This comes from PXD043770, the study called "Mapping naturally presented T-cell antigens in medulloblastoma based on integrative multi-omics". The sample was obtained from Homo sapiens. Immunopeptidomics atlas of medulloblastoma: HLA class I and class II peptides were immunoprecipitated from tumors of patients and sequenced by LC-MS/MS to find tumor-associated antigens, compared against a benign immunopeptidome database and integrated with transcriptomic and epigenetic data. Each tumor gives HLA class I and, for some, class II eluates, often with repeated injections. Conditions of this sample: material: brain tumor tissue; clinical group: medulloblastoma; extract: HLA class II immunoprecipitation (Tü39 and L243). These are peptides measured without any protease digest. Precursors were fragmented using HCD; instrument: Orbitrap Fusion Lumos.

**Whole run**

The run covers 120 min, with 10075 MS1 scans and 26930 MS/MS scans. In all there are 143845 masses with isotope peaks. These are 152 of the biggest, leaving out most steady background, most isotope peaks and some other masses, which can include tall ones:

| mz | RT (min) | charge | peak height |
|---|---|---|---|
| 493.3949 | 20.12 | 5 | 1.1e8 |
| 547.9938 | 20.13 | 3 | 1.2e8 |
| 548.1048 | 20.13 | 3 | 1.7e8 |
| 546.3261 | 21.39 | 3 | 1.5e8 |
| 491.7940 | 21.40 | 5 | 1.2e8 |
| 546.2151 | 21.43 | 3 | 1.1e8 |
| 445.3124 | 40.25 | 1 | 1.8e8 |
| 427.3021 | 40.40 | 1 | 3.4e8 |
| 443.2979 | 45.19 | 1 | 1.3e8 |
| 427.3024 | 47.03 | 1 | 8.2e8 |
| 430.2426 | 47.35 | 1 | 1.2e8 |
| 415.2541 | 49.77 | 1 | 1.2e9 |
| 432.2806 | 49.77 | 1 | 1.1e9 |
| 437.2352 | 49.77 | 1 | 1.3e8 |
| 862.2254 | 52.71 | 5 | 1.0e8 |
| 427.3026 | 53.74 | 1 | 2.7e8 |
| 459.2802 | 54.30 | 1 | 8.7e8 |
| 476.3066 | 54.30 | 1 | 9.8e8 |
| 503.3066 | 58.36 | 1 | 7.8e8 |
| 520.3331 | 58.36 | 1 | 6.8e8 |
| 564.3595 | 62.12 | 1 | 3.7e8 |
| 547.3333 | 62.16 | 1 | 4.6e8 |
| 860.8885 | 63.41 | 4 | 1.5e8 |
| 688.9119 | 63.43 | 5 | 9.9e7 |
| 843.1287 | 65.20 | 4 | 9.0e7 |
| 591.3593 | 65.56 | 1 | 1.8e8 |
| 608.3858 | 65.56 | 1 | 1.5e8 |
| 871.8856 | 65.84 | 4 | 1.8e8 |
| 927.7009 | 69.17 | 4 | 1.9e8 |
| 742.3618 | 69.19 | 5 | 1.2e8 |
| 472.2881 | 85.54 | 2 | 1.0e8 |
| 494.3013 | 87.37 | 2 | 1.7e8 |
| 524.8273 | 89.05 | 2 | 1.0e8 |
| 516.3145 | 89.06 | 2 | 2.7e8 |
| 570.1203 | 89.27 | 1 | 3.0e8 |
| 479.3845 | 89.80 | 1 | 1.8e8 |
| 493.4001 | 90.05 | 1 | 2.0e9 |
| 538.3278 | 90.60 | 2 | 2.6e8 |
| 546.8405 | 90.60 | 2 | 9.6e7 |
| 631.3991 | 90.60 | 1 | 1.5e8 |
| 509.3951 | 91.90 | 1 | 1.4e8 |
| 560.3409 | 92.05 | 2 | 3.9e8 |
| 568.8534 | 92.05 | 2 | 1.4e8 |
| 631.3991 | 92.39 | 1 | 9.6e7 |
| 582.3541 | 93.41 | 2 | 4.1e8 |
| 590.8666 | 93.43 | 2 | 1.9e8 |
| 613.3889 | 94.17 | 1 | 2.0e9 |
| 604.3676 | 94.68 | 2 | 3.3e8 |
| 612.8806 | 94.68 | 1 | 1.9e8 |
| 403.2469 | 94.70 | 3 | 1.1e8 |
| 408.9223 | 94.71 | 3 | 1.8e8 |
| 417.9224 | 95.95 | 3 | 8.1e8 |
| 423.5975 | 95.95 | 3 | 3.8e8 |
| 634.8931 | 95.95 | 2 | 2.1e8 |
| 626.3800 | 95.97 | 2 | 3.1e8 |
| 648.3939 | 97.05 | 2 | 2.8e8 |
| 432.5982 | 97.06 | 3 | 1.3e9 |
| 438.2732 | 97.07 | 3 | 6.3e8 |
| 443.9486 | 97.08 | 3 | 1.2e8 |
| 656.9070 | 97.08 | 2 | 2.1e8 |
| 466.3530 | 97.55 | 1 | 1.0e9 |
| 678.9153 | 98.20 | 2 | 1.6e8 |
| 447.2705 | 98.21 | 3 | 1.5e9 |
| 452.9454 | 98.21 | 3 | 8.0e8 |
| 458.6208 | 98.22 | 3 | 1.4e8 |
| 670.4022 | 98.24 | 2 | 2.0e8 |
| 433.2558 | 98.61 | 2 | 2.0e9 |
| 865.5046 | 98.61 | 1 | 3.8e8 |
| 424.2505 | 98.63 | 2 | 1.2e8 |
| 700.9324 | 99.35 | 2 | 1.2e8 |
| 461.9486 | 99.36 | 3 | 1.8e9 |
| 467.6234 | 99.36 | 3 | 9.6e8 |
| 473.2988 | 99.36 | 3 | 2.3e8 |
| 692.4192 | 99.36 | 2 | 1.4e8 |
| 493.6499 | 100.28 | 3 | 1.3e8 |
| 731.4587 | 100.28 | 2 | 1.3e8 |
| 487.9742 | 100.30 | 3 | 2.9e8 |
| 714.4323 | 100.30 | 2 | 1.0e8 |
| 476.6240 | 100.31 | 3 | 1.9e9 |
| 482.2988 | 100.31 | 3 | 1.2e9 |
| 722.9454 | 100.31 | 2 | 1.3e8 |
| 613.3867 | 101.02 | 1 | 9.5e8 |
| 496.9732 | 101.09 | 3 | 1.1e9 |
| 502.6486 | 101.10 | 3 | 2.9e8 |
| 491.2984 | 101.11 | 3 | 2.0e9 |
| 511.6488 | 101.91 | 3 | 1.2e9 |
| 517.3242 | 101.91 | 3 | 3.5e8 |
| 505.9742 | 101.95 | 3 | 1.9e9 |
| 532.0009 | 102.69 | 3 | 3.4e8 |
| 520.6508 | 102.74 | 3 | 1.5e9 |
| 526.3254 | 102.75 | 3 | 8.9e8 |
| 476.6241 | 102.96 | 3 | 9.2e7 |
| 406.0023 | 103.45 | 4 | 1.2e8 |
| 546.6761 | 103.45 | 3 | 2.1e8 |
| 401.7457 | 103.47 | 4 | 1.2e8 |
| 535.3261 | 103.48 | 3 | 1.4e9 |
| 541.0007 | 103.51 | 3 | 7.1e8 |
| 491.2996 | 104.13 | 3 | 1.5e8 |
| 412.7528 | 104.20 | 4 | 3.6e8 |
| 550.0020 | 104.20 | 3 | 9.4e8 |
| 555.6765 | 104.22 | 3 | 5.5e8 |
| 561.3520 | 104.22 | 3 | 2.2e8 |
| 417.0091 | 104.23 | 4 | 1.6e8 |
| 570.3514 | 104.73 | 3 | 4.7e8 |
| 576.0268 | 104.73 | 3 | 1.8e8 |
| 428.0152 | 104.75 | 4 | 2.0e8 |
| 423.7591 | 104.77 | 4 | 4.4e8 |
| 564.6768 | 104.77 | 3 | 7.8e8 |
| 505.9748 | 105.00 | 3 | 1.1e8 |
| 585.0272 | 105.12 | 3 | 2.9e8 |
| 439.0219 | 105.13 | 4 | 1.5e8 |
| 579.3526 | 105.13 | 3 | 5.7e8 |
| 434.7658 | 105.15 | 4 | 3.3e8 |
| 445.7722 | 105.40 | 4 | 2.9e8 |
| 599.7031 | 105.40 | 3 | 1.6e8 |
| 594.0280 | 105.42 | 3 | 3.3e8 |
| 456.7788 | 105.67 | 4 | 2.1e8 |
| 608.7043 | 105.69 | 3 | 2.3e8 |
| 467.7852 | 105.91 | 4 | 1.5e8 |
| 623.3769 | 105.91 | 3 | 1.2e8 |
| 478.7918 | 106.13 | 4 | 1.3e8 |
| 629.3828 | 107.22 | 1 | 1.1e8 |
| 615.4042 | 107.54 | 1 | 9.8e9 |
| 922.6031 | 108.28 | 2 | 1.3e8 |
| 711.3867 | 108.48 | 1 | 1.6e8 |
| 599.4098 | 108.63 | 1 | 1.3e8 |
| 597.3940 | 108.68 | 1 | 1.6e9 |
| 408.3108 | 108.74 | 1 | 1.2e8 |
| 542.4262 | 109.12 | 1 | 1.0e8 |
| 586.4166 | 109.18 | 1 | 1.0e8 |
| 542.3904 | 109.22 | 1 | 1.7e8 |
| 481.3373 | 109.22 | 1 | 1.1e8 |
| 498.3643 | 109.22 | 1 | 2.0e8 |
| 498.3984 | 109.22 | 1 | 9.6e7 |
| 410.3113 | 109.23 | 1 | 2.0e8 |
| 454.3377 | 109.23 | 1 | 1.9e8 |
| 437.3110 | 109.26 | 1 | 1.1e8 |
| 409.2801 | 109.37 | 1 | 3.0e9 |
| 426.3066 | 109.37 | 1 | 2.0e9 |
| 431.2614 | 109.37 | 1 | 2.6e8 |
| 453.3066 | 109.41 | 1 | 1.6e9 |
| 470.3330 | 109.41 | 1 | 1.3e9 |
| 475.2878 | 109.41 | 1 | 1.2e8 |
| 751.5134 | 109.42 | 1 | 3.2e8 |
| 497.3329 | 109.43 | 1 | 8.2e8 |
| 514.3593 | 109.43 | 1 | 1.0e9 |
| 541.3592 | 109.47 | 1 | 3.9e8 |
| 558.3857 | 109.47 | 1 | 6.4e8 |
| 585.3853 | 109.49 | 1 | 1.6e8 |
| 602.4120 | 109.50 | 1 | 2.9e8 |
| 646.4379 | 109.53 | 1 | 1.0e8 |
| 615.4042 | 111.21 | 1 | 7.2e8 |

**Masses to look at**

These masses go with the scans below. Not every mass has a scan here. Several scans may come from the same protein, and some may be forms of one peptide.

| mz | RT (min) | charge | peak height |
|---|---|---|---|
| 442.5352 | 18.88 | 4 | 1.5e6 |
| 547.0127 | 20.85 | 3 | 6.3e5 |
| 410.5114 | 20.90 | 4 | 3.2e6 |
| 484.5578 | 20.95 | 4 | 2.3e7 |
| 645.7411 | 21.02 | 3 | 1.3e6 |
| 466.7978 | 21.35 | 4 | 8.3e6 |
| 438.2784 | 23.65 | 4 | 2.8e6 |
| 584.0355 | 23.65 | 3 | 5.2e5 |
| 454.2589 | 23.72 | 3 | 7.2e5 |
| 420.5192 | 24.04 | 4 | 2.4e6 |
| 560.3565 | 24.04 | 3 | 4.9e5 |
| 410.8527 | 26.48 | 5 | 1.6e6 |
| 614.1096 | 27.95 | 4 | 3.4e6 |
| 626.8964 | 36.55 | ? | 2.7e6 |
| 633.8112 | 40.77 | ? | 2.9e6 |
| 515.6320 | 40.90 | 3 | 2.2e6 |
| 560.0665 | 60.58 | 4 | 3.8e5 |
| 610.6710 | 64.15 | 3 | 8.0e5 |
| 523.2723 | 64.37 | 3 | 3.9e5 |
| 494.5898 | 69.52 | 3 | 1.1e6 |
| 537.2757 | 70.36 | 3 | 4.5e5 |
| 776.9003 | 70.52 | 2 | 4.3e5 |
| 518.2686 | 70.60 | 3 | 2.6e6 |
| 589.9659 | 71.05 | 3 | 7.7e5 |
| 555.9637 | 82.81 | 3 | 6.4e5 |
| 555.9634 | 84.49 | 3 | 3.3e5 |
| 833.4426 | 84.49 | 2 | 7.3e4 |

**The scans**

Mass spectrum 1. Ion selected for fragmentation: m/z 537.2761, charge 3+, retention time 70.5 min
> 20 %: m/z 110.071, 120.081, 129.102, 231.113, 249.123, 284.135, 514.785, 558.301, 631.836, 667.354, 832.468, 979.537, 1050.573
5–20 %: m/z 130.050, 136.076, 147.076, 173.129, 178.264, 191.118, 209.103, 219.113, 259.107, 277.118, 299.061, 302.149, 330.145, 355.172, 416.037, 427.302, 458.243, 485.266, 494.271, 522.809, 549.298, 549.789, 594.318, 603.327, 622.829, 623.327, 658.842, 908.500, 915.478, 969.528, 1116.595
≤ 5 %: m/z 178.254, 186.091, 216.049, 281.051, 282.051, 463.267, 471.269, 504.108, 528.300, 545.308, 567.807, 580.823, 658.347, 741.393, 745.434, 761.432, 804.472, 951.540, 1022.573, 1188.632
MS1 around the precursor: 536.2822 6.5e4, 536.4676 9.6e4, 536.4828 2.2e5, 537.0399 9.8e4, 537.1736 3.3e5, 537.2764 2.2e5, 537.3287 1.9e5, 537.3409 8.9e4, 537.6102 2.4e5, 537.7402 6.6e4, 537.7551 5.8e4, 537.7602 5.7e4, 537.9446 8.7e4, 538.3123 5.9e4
Interpretation: EFAFSLYRQLAHQ
Chance of being right: 99%
Matched peaks: 110.071 [H immonium] | 120.081 [F immonium] | 130.050 [y1-NH3] | 136.076 [Y immonium] | 147.076 [y1] | 191.118 [internal-FA-CO] | 209.103 [internal-AH] | 219.113 [internal-FA] | 249.123 [a2] | 259.107 [b2-H2O] | 277.118 [b2] | 284.135 [y2] | 330.145 [b3-H2O] | 355.172 [y3] | 458.243 [y7^2+] | 514.785 [y8^2+] | 549.298 [y9-H2O^2+] | 549.789 [y9-NH3^2+] | 558.301 [y9^2+] | 622.829 [y10-H2O^2+] | 623.327 [y10-NH3^2+] | 631.836 [y10^2+] | 658.347 [y11-H2O^2+] | 658.842 [y11-NH3^2+] | 667.354 [y11^2+] | 915.478 [y7]

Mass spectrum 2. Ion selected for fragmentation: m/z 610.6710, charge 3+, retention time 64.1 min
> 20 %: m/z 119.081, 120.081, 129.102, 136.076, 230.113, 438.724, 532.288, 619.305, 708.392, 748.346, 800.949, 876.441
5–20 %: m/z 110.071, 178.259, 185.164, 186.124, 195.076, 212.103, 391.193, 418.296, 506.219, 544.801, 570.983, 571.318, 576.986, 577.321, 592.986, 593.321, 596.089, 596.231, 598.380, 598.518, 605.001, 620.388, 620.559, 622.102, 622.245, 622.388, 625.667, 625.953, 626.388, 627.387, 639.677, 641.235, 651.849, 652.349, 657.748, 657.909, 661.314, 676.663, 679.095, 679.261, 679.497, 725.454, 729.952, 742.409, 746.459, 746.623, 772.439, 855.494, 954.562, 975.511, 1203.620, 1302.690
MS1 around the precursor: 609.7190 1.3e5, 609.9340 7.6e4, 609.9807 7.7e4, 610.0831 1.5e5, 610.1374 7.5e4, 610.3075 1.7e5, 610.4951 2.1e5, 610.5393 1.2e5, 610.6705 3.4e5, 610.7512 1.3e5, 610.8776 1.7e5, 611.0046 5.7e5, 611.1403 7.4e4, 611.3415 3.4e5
Interpretation: TQGKIVDLVKELDRDT
Chance of being right: 99%
Matched peaks: 186.124 [internal-GK] | 212.103 [b2-H2O] | 230.113 [b2] | 391.193 [y3] | 438.724 [y7^2+] | 506.219 [y4] | 544.801 [y9^2+] | 576.986 [y15^3+] | 577.321 [y15^3+ M+1] | 605.001 [parent-NH3^3+] | 619.305 [y5] | 627.387 [b6] | 651.849 [y11^2+] | 652.349 [y11^2+ M+1] | 708.392 [y12^2+] | 742.409 [b7] | 748.346 [y6] | 772.439 [y13^2+] | 800.949 [y14^2+] | 855.494 [b8] | 876.441 [y7] | 954.562 [b9] | 975.511 [y8] | 1203.620 [y10] | 1302.690 [y11]

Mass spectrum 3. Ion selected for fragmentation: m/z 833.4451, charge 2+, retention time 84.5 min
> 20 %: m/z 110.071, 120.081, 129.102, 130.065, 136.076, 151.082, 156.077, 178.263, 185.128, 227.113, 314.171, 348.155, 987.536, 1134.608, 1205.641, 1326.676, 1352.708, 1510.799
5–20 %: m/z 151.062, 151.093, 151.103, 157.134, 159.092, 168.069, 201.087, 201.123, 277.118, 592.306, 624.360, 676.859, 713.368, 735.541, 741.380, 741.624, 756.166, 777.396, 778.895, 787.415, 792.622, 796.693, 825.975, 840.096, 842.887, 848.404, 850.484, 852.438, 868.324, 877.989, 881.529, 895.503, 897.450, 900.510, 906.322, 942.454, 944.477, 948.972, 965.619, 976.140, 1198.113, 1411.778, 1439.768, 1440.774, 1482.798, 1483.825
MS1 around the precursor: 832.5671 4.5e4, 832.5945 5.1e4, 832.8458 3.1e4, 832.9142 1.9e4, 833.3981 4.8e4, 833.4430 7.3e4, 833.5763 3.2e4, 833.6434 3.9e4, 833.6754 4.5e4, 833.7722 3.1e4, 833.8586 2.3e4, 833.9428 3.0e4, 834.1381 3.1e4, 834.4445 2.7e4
Interpretation: LAEFAFSLYRQLAH
Chance of being right: 99%
Matched peaks: 110.071 [H immonium] | 120.081 [F immonium] | 136.076 [Y immonium] | 156.077 [y1] | 157.134 [a2] | 185.128 [b2] | 201.087 [internal-AE] | 201.123 [internal-SL] | 227.113 [y2] | 277.118 [internal-EF] | 314.171 [b3] | 348.155 [internal-AEF] | 624.360 [y5] | 676.859 [y11^2+] | 741.380 [y12^2+] | 787.415 [y6] | 900.510 [y7] | 987.536 [y8] | 1134.608 [y9] | 1205.641 [y10] | 1326.676 [b11] | 1352.708 [y11] | 1411.778 [a12] | 1439.768 [b12] | 1440.774 [b12 M+1] | 1510.799 [b13]

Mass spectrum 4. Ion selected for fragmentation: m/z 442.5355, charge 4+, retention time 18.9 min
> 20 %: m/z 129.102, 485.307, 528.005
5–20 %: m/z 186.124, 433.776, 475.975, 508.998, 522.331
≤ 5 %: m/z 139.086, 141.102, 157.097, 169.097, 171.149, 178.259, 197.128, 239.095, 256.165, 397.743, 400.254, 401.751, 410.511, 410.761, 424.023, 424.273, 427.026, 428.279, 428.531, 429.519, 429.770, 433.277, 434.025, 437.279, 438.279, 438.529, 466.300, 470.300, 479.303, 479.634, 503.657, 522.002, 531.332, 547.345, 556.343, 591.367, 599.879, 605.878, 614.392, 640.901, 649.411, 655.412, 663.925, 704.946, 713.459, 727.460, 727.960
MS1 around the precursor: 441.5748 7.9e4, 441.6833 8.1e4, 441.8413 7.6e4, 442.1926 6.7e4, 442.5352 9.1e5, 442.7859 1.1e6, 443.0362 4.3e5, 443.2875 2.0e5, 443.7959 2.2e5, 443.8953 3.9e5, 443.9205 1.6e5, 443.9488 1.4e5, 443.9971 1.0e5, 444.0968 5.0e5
Interpretation: GKGVVVVIKRRSGQRK
Chance of being right: 90%
Matched peaks: 129.102 [y1-H2O] | 157.097 [internal-GV] | 169.097 [b2-NH3] | 186.124 [b2] | 256.165 [internal-GVV] | 428.279 [y15^4+] | 428.531 [y15^4+ M+1] | 438.279 [parent-NH3^4+] | 438.529 [parent-NH3^4+ M+1] | 475.975 [y12^3+] | 508.998 [y13^3+] | 528.005 [y14^3+] | 556.343 [y9-NH3^2+] | 605.878 [y10-NH3^2+] | 614.392 [y10^2+] | 655.412 [y11-NH3^2+] | 663.925 [y11^2+] | 704.946 [y12-NH3^2+] | 713.459 [y12^2+]

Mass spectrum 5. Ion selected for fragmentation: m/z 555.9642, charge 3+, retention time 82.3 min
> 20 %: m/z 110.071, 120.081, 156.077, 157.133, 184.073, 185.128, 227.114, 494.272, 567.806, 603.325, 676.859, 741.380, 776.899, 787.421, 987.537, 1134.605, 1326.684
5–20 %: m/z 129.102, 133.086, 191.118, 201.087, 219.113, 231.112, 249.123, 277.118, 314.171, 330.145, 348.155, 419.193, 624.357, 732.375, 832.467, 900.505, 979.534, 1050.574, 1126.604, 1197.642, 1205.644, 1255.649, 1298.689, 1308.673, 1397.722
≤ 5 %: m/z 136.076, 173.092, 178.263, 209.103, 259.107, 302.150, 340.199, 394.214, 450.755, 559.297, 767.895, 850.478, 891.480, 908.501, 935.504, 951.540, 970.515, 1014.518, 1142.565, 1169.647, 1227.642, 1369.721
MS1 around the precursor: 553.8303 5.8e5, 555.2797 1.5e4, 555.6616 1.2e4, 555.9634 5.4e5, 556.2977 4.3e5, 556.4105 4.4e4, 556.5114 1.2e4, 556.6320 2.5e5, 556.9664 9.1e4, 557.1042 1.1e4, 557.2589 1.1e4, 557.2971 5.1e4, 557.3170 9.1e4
The same neutral mass as scan 3, in a different charge state, but 2 min earlier. The peaks in common include scan 3's y5, y6, y7, y8, y9, y10, y11^2+ and y12^2+.
Interpretation: LAEFAFSLYRQLAH
Chance of being right: 99%
Matched peaks: 110.071 [H immonium] | 120.081 [F immonium] | 136.076 [Y immonium] | 156.077 [y1] | 157.133 [a2] | 173.092 [internal-AE-CO] | 185.128 [b2] | 191.118 [internal-FA-CO] | 201.087 [internal-AE] | 209.103 [y2-H2O] | 219.113 [internal-FA] | 227.114 [y2] | 249.123 [internal-EF-CO] | 259.107 [internal-EF-H2O] | 277.118 [internal-EF] | 314.171 [b3] | 330.145 [internal-AEF-H2O] | 340.199 [y3] | 348.155 [internal-AEF] | 394.214 [y6^2+] | 419.193 [internal-AEFA] | 450.755 [y7^2+] | 494.272 [y8^2+] | 559.297 [y9-NH3^2+] | 567.806 [y9^2+] | 603.325 [y10^2+] | 624.357 [y5] | 676.859 [y11^2+] | 732.375 [y12-H2O^2+] | 741.380 [y12^2+] | 767.895 [y13-H2O^2+] | 776.899 [y13^2+] | 787.421 [y6] | 900.505 [y7] | 970.515 [y8-NH3] | 987.537 [y8] | 1134.605 [y9] | 1205.644 [y10] | 1298.689 [a11] | 1308.673 [b11-H2O] | 1326.684 [b11]

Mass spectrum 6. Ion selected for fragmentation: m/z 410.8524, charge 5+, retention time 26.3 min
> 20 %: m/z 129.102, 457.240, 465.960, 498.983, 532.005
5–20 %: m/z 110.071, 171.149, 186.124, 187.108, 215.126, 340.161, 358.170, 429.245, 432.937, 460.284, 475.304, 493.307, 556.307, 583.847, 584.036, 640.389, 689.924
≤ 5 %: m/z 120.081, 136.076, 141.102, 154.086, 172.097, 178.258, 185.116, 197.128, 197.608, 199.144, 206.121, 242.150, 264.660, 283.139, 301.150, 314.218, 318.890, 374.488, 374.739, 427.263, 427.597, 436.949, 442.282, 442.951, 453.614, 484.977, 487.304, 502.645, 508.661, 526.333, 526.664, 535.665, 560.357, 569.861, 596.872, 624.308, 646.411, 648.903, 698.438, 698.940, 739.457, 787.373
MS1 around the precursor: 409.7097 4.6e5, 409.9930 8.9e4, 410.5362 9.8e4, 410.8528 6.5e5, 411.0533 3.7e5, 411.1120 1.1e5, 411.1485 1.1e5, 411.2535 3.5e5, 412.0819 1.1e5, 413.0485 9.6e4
Interpretation: DGKGVVVVIKRRSGQRKPA
Chance of being right: 90%
Matched peaks: 171.149 [internal-VV-CO] | 186.124 [internal-GK] | 187.108 [y2] | 199.144 [internal-VV] | 283.139 [b3-H2O] | 301.150 [b3] | 340.161 [b4-H2O] | 358.170 [b4] | 429.245 [a5] | 432.937 [y11^3+] | 457.240 [b5] | 465.960 [y12^3+] | 498.983 [y13^3+] | 532.005 [y14^3+] | 556.307 [b6] | 583.847 [y10-NH3^2+] | 584.036 [y16^3+] | 640.389 [y11-NH3^2+] | 648.903 [y11^2+] | 689.924 [y12-NH3^2+] | 698.438 [y12^2+] | 698.940 [y12^2+ M+1] | 739.457 [y13-NH3^2+]

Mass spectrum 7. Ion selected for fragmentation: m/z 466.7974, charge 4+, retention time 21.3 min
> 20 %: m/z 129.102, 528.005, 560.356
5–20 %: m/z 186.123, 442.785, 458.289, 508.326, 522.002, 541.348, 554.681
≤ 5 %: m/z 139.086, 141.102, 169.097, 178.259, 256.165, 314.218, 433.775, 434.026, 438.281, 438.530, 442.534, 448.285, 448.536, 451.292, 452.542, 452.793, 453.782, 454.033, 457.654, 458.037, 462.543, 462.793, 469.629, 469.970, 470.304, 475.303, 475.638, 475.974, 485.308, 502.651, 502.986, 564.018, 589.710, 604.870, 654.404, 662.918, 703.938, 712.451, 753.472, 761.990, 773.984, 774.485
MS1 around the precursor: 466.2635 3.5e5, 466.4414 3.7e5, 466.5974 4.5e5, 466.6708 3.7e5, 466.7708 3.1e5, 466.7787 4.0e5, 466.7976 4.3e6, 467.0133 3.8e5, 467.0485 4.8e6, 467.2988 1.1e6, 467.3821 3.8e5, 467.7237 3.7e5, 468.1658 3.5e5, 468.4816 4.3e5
Compared with scan 4, the neutral mass is about 97.05 Da heavier. The peaks in common include that scan's b2. Moved by the same mass, divided by the ion's charge: that scan's y10^2+ to 662.918 (y11^2+ here), y11^2+ to 712.451 (y12^2+ here), y12^2+ to 761.990 (y13^2+ here), y12^3+ to 508.326 (y13^3+ here), y13^3+ to 541.348 (y14^3+ here).
Interpretation: GKGVVVVIKRRSGQRKP
Chance of being right: 90%
Matched peaks: 169.097 [b2-NH3] | 186.123 [b2] | 256.165 [internal-GVV] | 452.542 [y16^4+] | 452.793 [y16^4+ M+1] | 462.543 [parent-NH3^4+] | 462.793 [parent-NH3^4+ M+1] | 475.303 [y12^3+] | 475.638 [y12^3+ M+1] | 475.974 [y12^3+ M+2] | 508.326 [y13^3+] | 541.348 [y14^3+] | 560.356 [y15^3+] | 604.870 [y10-NH3^2+] | 654.404 [y11-NH3^2+] | 662.918 [y11^2+] | 703.938 [y12-NH3^2+] | 712.451 [y12^2+] | 753.472 [y13-NH3^2+] | 761.990 [y13^2+]

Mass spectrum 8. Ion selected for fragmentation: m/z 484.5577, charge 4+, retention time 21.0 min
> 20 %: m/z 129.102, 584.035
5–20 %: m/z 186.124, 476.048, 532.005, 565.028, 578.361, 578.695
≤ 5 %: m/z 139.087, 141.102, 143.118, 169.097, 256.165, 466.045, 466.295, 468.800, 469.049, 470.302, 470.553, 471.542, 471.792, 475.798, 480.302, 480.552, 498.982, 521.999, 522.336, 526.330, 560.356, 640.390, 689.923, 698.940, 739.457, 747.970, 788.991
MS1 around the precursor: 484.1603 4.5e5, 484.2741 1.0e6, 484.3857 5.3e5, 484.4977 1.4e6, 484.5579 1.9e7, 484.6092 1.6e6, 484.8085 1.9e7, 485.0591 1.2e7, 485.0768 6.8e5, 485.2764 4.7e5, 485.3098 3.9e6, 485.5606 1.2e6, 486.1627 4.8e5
Compared with scan 7, the neutral mass is about 71.04 Da heavier. Recurring here: that scan's b2. Moved by the same mass, divided by the ion's charge: scan 7's y12^2+ to 747.970 (y13^2+ here), y12^3+ to 498.982 (y13^3+ here), y13^3+ to 532.005 (y14^3+ here), y14^3+ to 565.028 (y15^3+ here), y15^3+ to 584.035 (y16^3+ here).
Interpretation: GKGVVVVIKRRSGQRKPA
Chance of being right: 60%
Matched peaks: 169.097 [b2-NH3] | 186.124 [b2] | 256.165 [internal-GVV] | 470.302 [y17^4+] | 470.553 [y17^4+ M+1] | 480.302 [parent-NH3^4+] | 480.552 [parent-NH3^4+ M+1] | 498.982 [y13^3+] | 522.336 [b6-H2O] | 532.005 [y14^3+] | 565.028 [y15^3+] | 584.035 [y16^3+] | 640.390 [y11-NH3^2+] | 689.923 [y12-NH3^2+] | 739.457 [y13-NH3^2+] | 747.970 [y13^2+] | 788.991 [y14-NH3^2+]

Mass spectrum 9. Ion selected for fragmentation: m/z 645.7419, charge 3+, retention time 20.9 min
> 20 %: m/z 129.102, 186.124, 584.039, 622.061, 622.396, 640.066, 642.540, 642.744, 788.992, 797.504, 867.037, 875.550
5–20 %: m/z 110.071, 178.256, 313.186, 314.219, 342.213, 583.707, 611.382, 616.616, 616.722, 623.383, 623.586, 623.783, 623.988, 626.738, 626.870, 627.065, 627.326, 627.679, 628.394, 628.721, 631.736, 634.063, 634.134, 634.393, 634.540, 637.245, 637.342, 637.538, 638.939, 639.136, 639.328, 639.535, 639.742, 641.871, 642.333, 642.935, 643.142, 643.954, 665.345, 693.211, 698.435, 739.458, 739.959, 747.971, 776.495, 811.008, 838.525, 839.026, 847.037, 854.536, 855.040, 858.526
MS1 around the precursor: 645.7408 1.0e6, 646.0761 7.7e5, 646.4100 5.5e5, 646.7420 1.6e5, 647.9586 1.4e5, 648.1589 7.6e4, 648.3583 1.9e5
Relative to scan 7, this peptide measures about 71.04 Da heavier. Recurring here: that scan's b2. Shifted by that mass, divided by the ion's charge: scan 7's y11^2+ to 698.435 (y12^2+ here), y12^2+ to 747.971 (y13^2+ here), y13^2+ to 797.504 (y14^2+ here), y15^3+ to 584.039 (y16^3+ here).
Interpretation: GKGVVVVIKRRSGQRKPA
Chance of being right: 90%
Matched peaks: 186.124 [b2] | 314.219 [a4] | 342.213 [b4] | 584.039 [y16^3+] | 622.396 [b7-NH3] | 626.738 [y17^3+] | 639.742 [parent-H2O^3+] | 640.066 [parent-NH3^3+] | 698.435 [y12^2+] | 739.458 [y13-NH3^2+] | 739.959 [y13-NH3^2+ M+1] | 747.971 [y13^2+] | 788.992 [y14-NH3^2+] | 797.504 [y14^2+] | 811.008 [b15^2+] | 838.525 [y15-NH3^2+] | 839.026 [y15-NH3^2+ M+1] | 847.037 [y15^2+] | 867.037 [y16-NH3^2+] | 875.550 [y16^2+]

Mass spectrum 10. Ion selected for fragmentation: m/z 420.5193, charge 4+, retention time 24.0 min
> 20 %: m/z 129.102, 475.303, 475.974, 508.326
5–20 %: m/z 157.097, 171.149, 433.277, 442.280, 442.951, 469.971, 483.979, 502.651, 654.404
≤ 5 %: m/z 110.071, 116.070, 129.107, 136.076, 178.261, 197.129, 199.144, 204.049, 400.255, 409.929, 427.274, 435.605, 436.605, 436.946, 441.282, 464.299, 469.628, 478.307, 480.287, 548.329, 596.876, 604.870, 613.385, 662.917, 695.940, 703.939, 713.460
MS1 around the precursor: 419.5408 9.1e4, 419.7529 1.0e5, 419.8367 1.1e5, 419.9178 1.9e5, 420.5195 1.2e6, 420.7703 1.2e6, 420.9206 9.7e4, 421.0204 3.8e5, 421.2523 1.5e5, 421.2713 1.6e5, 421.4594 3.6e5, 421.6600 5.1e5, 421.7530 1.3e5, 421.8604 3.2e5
Compared with scan 7, this peptide measures about 185.11 Da lighter. The peaks in common include that scan's y11^2+, y12^3+ and y13^3+.
Interpretation: GVVVVIKRRSGQRKP
Chance of being right: 90%
Matched peaks: 116.070 [y1] | 129.102 [a2] | 157.097 [b2] | 171.149 [internal-VV-CO] | 199.144 [internal-VV] | 427.274 [b12^3+] | 442.280 [y11^3+] | 475.303 [y12^3+] | 508.326 [y13^3+] | 548.329 [y9-NH3^2+] | 604.870 [y10-NH3^2+] | 613.385 [y10^2+] | 654.404 [y11-NH3^2+] | 662.917 [y11^2+] | 703.939 [y12-NH3^2+]

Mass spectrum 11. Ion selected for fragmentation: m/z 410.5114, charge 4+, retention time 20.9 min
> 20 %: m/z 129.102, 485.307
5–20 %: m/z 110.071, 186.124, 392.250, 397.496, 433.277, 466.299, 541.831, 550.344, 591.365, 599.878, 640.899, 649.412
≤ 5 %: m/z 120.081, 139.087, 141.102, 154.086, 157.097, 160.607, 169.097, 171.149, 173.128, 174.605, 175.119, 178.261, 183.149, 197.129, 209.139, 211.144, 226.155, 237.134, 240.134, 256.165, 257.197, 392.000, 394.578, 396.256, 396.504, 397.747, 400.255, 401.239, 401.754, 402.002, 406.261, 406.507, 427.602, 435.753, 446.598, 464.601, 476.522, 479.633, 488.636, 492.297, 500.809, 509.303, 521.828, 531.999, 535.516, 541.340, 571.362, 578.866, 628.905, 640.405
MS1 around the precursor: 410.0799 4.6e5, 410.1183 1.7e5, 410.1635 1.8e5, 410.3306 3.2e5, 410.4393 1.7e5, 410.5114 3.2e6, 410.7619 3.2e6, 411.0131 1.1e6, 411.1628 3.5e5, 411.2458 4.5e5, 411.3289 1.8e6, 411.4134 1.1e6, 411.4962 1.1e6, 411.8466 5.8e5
Relative to scan 4, the neutral mass is about 128.10 Da lighter. The peaks in common include scan 4's b2. Shifted by that mass, divided by the ion's charge: that scan's y10^2+ to 550.344 (y9^2+ here), y11^2+ to 599.878 (y10^2+ here), y12^2+ to 649.412 (y11^2+ here), y12^3+ to 433.277 (y11^3+ here), y13^3+ to 466.299 (y12^3+ here).
Interpretation: GKGVVVVIKRRSGQR
Chance of being right: 99%
Matched peaks: 129.102 [internal-GV-CO] | 157.097 [internal-GV] | 169.097 [b2-NH3] | 175.119 [y1] | 186.124 [b2] | 256.165 [internal-GVV] | 396.256 [y14^4+] | 396.504 [y14^4+ M+1] | 400.255 [y10^3+] | 433.277 [y11^3+] | 435.753 [y7-NH3^2+] | 466.299 [y12^3+] | 485.307 [y13^3+] | 492.297 [y8-NH3^2+] | 500.809 [y8^2+] | 541.340 [y9-H2O^2+] | 541.831 [y9-NH3^2+] | 550.344 [y9^2+] | 591.365 [y10-NH3^2+] | 599.878 [y10^2+] | 640.405 [y11-H2O^2+] | 640.899 [y11-NH3^2+] | 649.412 [y11^2+]

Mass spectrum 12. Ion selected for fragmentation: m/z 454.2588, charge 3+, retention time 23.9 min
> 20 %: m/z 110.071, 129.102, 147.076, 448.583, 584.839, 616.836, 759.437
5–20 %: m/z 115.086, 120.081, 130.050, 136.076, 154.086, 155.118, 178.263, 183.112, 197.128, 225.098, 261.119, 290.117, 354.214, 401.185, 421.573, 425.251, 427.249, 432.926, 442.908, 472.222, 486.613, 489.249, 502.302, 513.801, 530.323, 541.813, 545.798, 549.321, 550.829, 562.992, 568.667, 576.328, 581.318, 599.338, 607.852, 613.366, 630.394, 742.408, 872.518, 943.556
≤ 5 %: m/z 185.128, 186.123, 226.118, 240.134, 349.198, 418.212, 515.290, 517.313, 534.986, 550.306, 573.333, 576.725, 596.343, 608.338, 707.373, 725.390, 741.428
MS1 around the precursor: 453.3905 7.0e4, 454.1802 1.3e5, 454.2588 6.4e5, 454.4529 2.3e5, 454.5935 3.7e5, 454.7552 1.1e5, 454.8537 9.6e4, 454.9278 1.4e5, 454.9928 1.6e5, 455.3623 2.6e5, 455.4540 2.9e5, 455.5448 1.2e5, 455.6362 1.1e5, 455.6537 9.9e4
Interpretation: KAAM[Oxidation]ALEKKLNQ
Chance of being right: 99%
Matched peaks: 130.050 [y1-NH3] | 147.076 [y1] | 183.112 [b2-NH3] | 261.119 [y2] | 290.117 [internal-AAM[Oxidation]] | 354.214 [b4-CH4SO] | 401.185 [b4-NH3] | 418.212 [b4] | 425.251 [b5-CH4SO] | 432.926 [parent-CH4SO^3+] | 448.583 [parent-NH3^3+] | 472.222 [b5-NH3] | 489.249 [b5] | 502.302 [y4] | 513.801 [y9-CH4SO^2+] | 545.798 [y9^2+] | 549.321 [y10-CH4SO^2+] | 550.829 [b10^2+] | 581.318 [y10^2+] | 584.839 [y11-CH4SO^2+] | 599.338 [b11-NH3^2+] | 607.852 [b11^2+] | 613.366 [y5-NH3] | 616.836 [y11^2+] | 630.394 [y5] | 741.428 [y6-H2O] | 742.408 [y6-NH3] | 759.437 [y6] | 872.518 [y7] | 943.556 [y8]

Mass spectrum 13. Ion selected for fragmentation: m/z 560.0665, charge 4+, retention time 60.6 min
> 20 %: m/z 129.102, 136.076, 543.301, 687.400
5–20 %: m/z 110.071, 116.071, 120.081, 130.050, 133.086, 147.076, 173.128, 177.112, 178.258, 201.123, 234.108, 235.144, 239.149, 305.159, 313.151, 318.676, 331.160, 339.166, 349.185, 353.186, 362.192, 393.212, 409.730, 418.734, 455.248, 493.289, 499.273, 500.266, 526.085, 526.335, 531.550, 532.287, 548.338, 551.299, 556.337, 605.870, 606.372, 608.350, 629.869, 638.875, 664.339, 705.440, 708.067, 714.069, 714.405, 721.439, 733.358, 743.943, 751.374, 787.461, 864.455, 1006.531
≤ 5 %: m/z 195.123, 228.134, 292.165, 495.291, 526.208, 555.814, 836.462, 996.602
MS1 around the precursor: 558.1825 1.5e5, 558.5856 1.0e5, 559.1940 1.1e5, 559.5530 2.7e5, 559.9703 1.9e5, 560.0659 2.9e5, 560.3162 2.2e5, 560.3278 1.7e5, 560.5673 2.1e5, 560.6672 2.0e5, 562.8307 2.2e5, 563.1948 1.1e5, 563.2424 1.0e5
Interpretation: RKESYSIYVYKVLKQVHP
Chance of being right: 90%
Matched peaks: 110.071 [H immonium] | 116.071 [y1] | 136.076 [Y immonium] | 493.289 [internal-KQVH] | 555.814 [parent-NH3^4+] | 556.337 [y9^2+] | 605.870 [y10^2+] | 606.372 [y10^2+ M+1] | 608.350 [y5] | 664.339 [b5] | 687.400 [y11^2+] | 708.067 [b17^3+] | 721.439 [y6] | 733.358 [b6-H2O] | 743.943 [y12^2+] | 751.374 [b6] | 787.461 [y13^2+] | 836.462 [a7] | 864.455 [b7]

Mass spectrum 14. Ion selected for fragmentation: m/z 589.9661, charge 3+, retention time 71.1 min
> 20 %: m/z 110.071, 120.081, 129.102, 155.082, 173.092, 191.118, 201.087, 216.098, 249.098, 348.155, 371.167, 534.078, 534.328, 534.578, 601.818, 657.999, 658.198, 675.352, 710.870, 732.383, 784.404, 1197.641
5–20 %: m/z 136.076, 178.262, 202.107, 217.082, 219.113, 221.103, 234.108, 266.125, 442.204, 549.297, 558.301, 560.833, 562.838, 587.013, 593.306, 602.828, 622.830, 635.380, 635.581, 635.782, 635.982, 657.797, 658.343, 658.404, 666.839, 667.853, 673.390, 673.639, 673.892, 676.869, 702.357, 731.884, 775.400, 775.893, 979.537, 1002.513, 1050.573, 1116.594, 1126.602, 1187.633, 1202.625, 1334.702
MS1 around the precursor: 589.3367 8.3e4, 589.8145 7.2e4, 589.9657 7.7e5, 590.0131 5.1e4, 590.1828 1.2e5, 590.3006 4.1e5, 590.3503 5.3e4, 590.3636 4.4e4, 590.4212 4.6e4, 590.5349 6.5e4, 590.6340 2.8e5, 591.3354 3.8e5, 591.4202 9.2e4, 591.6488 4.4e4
Interpretation: AEFAFSLYRQLAHQS
Chance of being right: 99%
Matched peaks: 110.071 [H immonium] | 120.081 [F immonium] | 136.076 [Y immonium] | 173.092 [a2] | 191.118 [internal-FA-CO] | 201.087 [b2] | 216.098 [y2-H2O] | 217.082 [y2-NH3] | 219.113 [internal-FA] | 234.108 [y2] | 266.125 [internal-HQ] | 348.155 [b3] | 371.167 [y3] | 442.204 [y4] | 549.297 [y9-H2O^2+] | 558.301 [y9^2+] | 593.306 [y10-NH3^2+] | 601.818 [y10^2+] | 666.839 [y11-NH3^2+] | 675.352 [y11^2+] | 702.357 [y12-NH3^2+] | 710.870 [y12^2+] | 775.400 [y13-H2O^2+] | 775.893 [y13-NH3^2+] | 784.404 [y13^2+] | 1002.513 [y8] | 1202.625 [y10]

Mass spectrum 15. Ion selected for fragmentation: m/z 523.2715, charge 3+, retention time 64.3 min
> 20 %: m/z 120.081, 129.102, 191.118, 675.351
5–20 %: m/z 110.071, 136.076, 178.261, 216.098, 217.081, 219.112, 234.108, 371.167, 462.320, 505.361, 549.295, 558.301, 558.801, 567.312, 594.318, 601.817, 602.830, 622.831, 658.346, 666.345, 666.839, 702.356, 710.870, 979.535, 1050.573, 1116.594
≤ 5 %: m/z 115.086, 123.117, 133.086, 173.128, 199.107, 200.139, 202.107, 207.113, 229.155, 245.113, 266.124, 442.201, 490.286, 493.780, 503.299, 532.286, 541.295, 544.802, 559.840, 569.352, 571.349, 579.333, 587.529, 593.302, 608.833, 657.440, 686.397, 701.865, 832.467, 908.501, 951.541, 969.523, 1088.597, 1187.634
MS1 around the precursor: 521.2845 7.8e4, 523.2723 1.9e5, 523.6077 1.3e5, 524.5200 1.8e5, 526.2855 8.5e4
Compared with scan 14, this peptide measures about 200.08 Da lighter. Recurring here: that scan's y2, y3, y4, y9^2+, y10^2+, y11^2+ and y12^2+.
Interpretation: FAFSLYRQLAHQS
Chance of being right: 99%
Matched peaks: 110.071 [H immonium] | 120.081 [F immonium] | 136.076 [Y immonium] | 191.118 [a2] | 216.098 [y2-H2O] | 217.081 [y2-NH3] | 219.112 [b2] | 234.108 [y2] | 266.124 [internal-HQ] | 371.167 [y3] | 442.201 [y4] | 549.295 [y9-H2O^2+] | 558.301 [y9^2+] | 558.801 [y9^2+ M+1] | 593.302 [y10-NH3^2+] | 601.817 [y10^2+] | 666.345 [y11-H2O^2+] | 666.839 [y11-NH3^2+] | 675.351 [y11^2+] | 701.865 [y12-H2O^2+] | 702.356 [y12-NH3^2+] | 710.870 [y12^2+]

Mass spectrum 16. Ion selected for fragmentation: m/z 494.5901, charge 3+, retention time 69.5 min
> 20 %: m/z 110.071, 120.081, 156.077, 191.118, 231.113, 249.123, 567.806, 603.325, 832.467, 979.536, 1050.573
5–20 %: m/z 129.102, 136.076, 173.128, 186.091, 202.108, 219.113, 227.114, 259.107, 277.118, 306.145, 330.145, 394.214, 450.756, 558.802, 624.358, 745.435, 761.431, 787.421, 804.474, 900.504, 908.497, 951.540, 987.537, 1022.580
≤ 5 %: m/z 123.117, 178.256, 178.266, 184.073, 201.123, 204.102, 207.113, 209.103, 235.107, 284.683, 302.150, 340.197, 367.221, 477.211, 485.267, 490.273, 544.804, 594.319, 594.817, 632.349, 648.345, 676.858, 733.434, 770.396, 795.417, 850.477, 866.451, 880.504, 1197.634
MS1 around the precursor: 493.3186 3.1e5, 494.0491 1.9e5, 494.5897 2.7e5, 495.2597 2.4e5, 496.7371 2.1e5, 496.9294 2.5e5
Against scan 1, the neutral mass is about 128.06 Da lighter. Shared peaks include scan 1's b2. Shifted by that mass, divided by the ion's charge: scan 1's y2 to 156.077 (y1 here), y3 to 227.114 (y2 here), y7 to 787.421 (y6 here), y7^2+ to 394.214 (y6^2+ here), y8^2+ to 450.756 (y7^2+ here).
Interpretation: EFAFSLYRQLAH
Chance of being right: 99%
Matched peaks: 110.071 [H immonium] | 120.081 [F immonium] | 136.076 [Y immonium] | 156.077 [y1] | 173.128 [internal-SL-CO] | 191.118 [internal-FA-CO] | 201.123 [internal-SL] | 207.113 [internal-FS-CO] | 209.103 [y2-H2O] | 219.113 [internal-FA] | 227.114 [y2] | 235.107 [internal-FS] | 249.123 [a2] | 259.107 [b2-H2O] | 277.118 [b2] | 306.145 [internal-AFS] | 330.145 [b3-H2O] | 340.197 [y3] | 394.214 [y6^2+] | 450.756 [y7^2+] | 477.211 [b4-H2O] | 485.267 [y8-H2O^2+] | 558.802 [y9-H2O^2+] | 567.806 [y9^2+] | 594.319 [y10-H2O^2+] | 594.817 [y10-NH3^2+] | 603.325 [y10^2+] | 624.358 [y5] | 676.858 [y11^2+] | 770.396 [y6-NH3] | 787.421 [y6] | 900.504 [y7] | 987.537 [y8]

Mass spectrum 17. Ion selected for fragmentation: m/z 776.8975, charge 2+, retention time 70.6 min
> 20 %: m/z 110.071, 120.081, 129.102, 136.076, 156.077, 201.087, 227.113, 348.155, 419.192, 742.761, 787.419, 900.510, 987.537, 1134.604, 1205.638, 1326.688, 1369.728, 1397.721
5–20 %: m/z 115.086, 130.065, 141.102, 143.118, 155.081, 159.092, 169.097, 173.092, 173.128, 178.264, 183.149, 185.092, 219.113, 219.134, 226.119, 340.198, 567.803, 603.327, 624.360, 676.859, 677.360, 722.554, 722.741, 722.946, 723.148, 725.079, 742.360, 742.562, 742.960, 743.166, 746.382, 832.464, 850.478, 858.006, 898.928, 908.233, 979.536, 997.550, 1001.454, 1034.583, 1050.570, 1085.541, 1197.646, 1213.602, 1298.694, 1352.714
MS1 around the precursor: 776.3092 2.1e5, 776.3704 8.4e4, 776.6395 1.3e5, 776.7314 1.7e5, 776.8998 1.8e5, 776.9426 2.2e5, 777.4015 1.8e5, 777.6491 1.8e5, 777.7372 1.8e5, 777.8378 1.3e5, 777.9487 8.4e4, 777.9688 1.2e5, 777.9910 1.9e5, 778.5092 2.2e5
Against scan 16, the neutral mass is about 71.03 Da heavier. The peaks in common include that scan's y3, y5, y6, y7, y8, y9^2+, y10^2+ and y11^2+. Moved by the same mass: that scan's b2 to 348.155 (b3 here).
Interpretation: AEFAFSLYRQLAH
Chance of being right: 99%
Matched peaks: 110.071 [H immonium] | 120.081 [F immonium] | 136.076 [Y immonium] | 156.077 [y1] | 173.092 [a2] | 201.087 [b2] | 219.113 [internal-FA] | 227.113 [y2] | 340.198 [y3] | 348.155 [b3] | 419.192 [b4] | 567.803 [y9^2+] | 603.327 [y10^2+] | 624.360 [y5] | 676.859 [y11^2+] | 677.360 [y11^2+ M+1] | 787.419 [y6] | 900.510 [y7] | 987.537 [y8] | 1085.541 [b9] | 1134.604 [y9] | 1205.638 [y10] | 1213.602 [b10] | 1298.694 [a11] | 1326.688 [b11] | 1352.714 [y11] | 1369.728 [a12] | 1397.721 [b12]

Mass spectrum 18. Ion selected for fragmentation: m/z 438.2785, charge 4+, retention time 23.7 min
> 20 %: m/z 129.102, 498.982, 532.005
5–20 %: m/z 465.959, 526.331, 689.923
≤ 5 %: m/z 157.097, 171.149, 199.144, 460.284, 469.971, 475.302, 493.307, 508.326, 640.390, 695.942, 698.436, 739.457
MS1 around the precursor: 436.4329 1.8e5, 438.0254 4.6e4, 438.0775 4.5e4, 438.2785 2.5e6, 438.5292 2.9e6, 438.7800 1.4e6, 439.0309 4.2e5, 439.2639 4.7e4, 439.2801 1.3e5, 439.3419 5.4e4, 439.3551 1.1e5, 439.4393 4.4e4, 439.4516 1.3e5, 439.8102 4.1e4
Against scan 10, the neutral mass is about 71.04 Da heavier. The peaks in common include scan 10's b2. Shifted by that mass, divided by the ion's charge: that scan's y11^2+ to 698.436 (y12^2+ here), y11^3+ to 465.959 (y12^3+ here), y12^3+ to 498.982 (y13^3+ here), y13^3+ to 532.005 (y14^3+ here).
Interpretation: GVVVVIKRRSGQRKPA
Chance of being right: 90%
Matched peaks: 129.102 [a2] | 157.097 [b2] | 171.149 [internal-VV-CO] | 199.144 [internal-VV] | 465.959 [y12^3+] | 498.982 [y13^3+] | 532.005 [y14^3+] | 689.923 [y12-NH3^2+] | 698.436 [y12^2+] | 739.457 [y13-NH3^2+]

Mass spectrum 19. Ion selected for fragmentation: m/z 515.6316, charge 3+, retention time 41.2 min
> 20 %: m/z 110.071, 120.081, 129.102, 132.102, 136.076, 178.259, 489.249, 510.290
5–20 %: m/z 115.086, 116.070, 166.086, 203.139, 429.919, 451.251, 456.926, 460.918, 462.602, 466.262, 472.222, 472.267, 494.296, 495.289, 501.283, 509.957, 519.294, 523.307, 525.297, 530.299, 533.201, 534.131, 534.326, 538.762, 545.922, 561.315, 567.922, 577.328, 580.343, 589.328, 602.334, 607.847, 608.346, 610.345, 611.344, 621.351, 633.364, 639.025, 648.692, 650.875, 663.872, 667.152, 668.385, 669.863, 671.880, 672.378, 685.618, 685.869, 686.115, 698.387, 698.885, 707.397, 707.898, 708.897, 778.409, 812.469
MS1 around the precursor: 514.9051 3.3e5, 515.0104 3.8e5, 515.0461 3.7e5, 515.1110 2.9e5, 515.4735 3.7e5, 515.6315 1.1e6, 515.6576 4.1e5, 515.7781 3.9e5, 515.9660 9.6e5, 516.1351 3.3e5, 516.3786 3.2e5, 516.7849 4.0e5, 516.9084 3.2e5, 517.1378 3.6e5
Compared with scan 12, the neutral mass is about 184.12 Da heavier. Shared peaks include that scan's b5 and b11^2+. Moved by the same mass, divided by the ion's charge: scan 12's b4 to 602.334 (b6 here), y11^2+ to 708.897 (y13^2+ here).
Interpretation: KAAM[Oxidation]ALEKKLNQAL
Chance of being right: 99%
Matched peaks: 132.102 [y1] | 203.139 [y2] | 472.222 [b5-NH3] | 489.249 [b5] | 494.296 [parent-CH4SO^3+] | 509.957 [parent-NH3^3+] | 510.290 [parent-NH3^3+ M+1] | 602.334 [b6] | 607.847 [b11^2+] | 608.346 [b11^2+ M+1] | 671.880 [b12^2+] | 672.378 [b12^2+ M+1] | 698.387 [b13-H2O^2+] | 698.885 [b13-NH3^2+] | 707.397 [b13^2+] | 707.898 [b13^2+ M+1] | 708.897 [y13^2+]

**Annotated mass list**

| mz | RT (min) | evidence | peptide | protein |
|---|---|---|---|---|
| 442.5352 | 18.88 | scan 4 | GKGVVVVIKRRSGQRK | RPL28 |
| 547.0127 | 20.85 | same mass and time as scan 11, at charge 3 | GKGVVVVIKRRSGQR | RPL28 |
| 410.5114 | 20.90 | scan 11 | GKGVVVVIKRRSGQR | RPL28 |
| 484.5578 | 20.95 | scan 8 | GKGVVVVIKRRSGQRKPA (uncertain) | RPL28, if the peptide is right |
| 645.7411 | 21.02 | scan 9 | GKGVVVVIKRRSGQRKPA | RPL28 |
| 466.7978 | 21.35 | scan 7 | GKGVVVVIKRRSGQRKP | RPL28 |
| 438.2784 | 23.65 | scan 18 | GVVVVIKRRSGQRKPA | RPL28 |
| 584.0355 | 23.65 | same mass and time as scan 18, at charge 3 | GVVVVIKRRSGQRKPA | RPL28 |
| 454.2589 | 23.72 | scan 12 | KAAM[Oxidation]ALEKKLNQ | FTL |
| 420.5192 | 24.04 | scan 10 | GVVVVIKRRSGQRKP | RPL28 |
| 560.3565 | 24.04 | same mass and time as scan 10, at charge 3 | GVVVVIKRRSGQRKP | RPL28 |
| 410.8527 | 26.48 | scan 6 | DGKGVVVVIKRRSGQRKPA | RPL28 |
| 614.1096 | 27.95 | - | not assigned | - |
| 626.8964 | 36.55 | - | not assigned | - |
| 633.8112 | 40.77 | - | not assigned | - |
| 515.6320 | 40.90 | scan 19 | KAAM[Oxidation]ALEKKLNQAL | FTL |
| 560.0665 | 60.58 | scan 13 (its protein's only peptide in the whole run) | RKESYSIYVYKVLKQVHP | H2BC11 (or a close relative) (rests on one peptide) |
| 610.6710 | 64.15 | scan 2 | TQGKIVDLVKELDRDT | SERPINA1 |
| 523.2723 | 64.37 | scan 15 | FAFSLYRQLAHQS | SERPINA1 |
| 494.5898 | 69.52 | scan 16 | EFAFSLYRQLAH | SERPINA1 |
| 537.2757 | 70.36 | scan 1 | EFAFSLYRQLAHQ | SERPINA1 |
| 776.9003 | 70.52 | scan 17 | AEFAFSLYRQLAH | SERPINA1 |
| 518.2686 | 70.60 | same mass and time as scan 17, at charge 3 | AEFAFSLYRQLAH | SERPINA1 |
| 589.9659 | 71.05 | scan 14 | AEFAFSLYRQLAHQS | SERPINA1 |
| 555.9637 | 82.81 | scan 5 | LAEFAFSLYRQLAH | SERPINA1 |
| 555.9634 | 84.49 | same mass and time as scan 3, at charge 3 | LAEFAFSLYRQLAH | SERPINA1 |
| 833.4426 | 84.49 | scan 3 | LAEFAFSLYRQLAH | SERPINA1 |

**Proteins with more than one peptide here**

- Scans 1, 2, 3, 5, 14, 15, 16 and 17: 7 peptides of Alpha-1-antitrypsin (SERPINA1, P01009). These scans cover residues 54-69 and 189-204 of its 418 residues.
- Scans 4, 6, 7, 9, 10, 11 and 18: 7 peptides of Large ribosomal subunit protein eL28 (RPL28, P46779). These scans cover residues 56-74 of its 137 residues. Scan 8 may belong here too.
- Scans 12 and 19: 2 peptides of Ferritin light chain (FTL, P02792). These scans cover residues 98-111 of its 175 residues.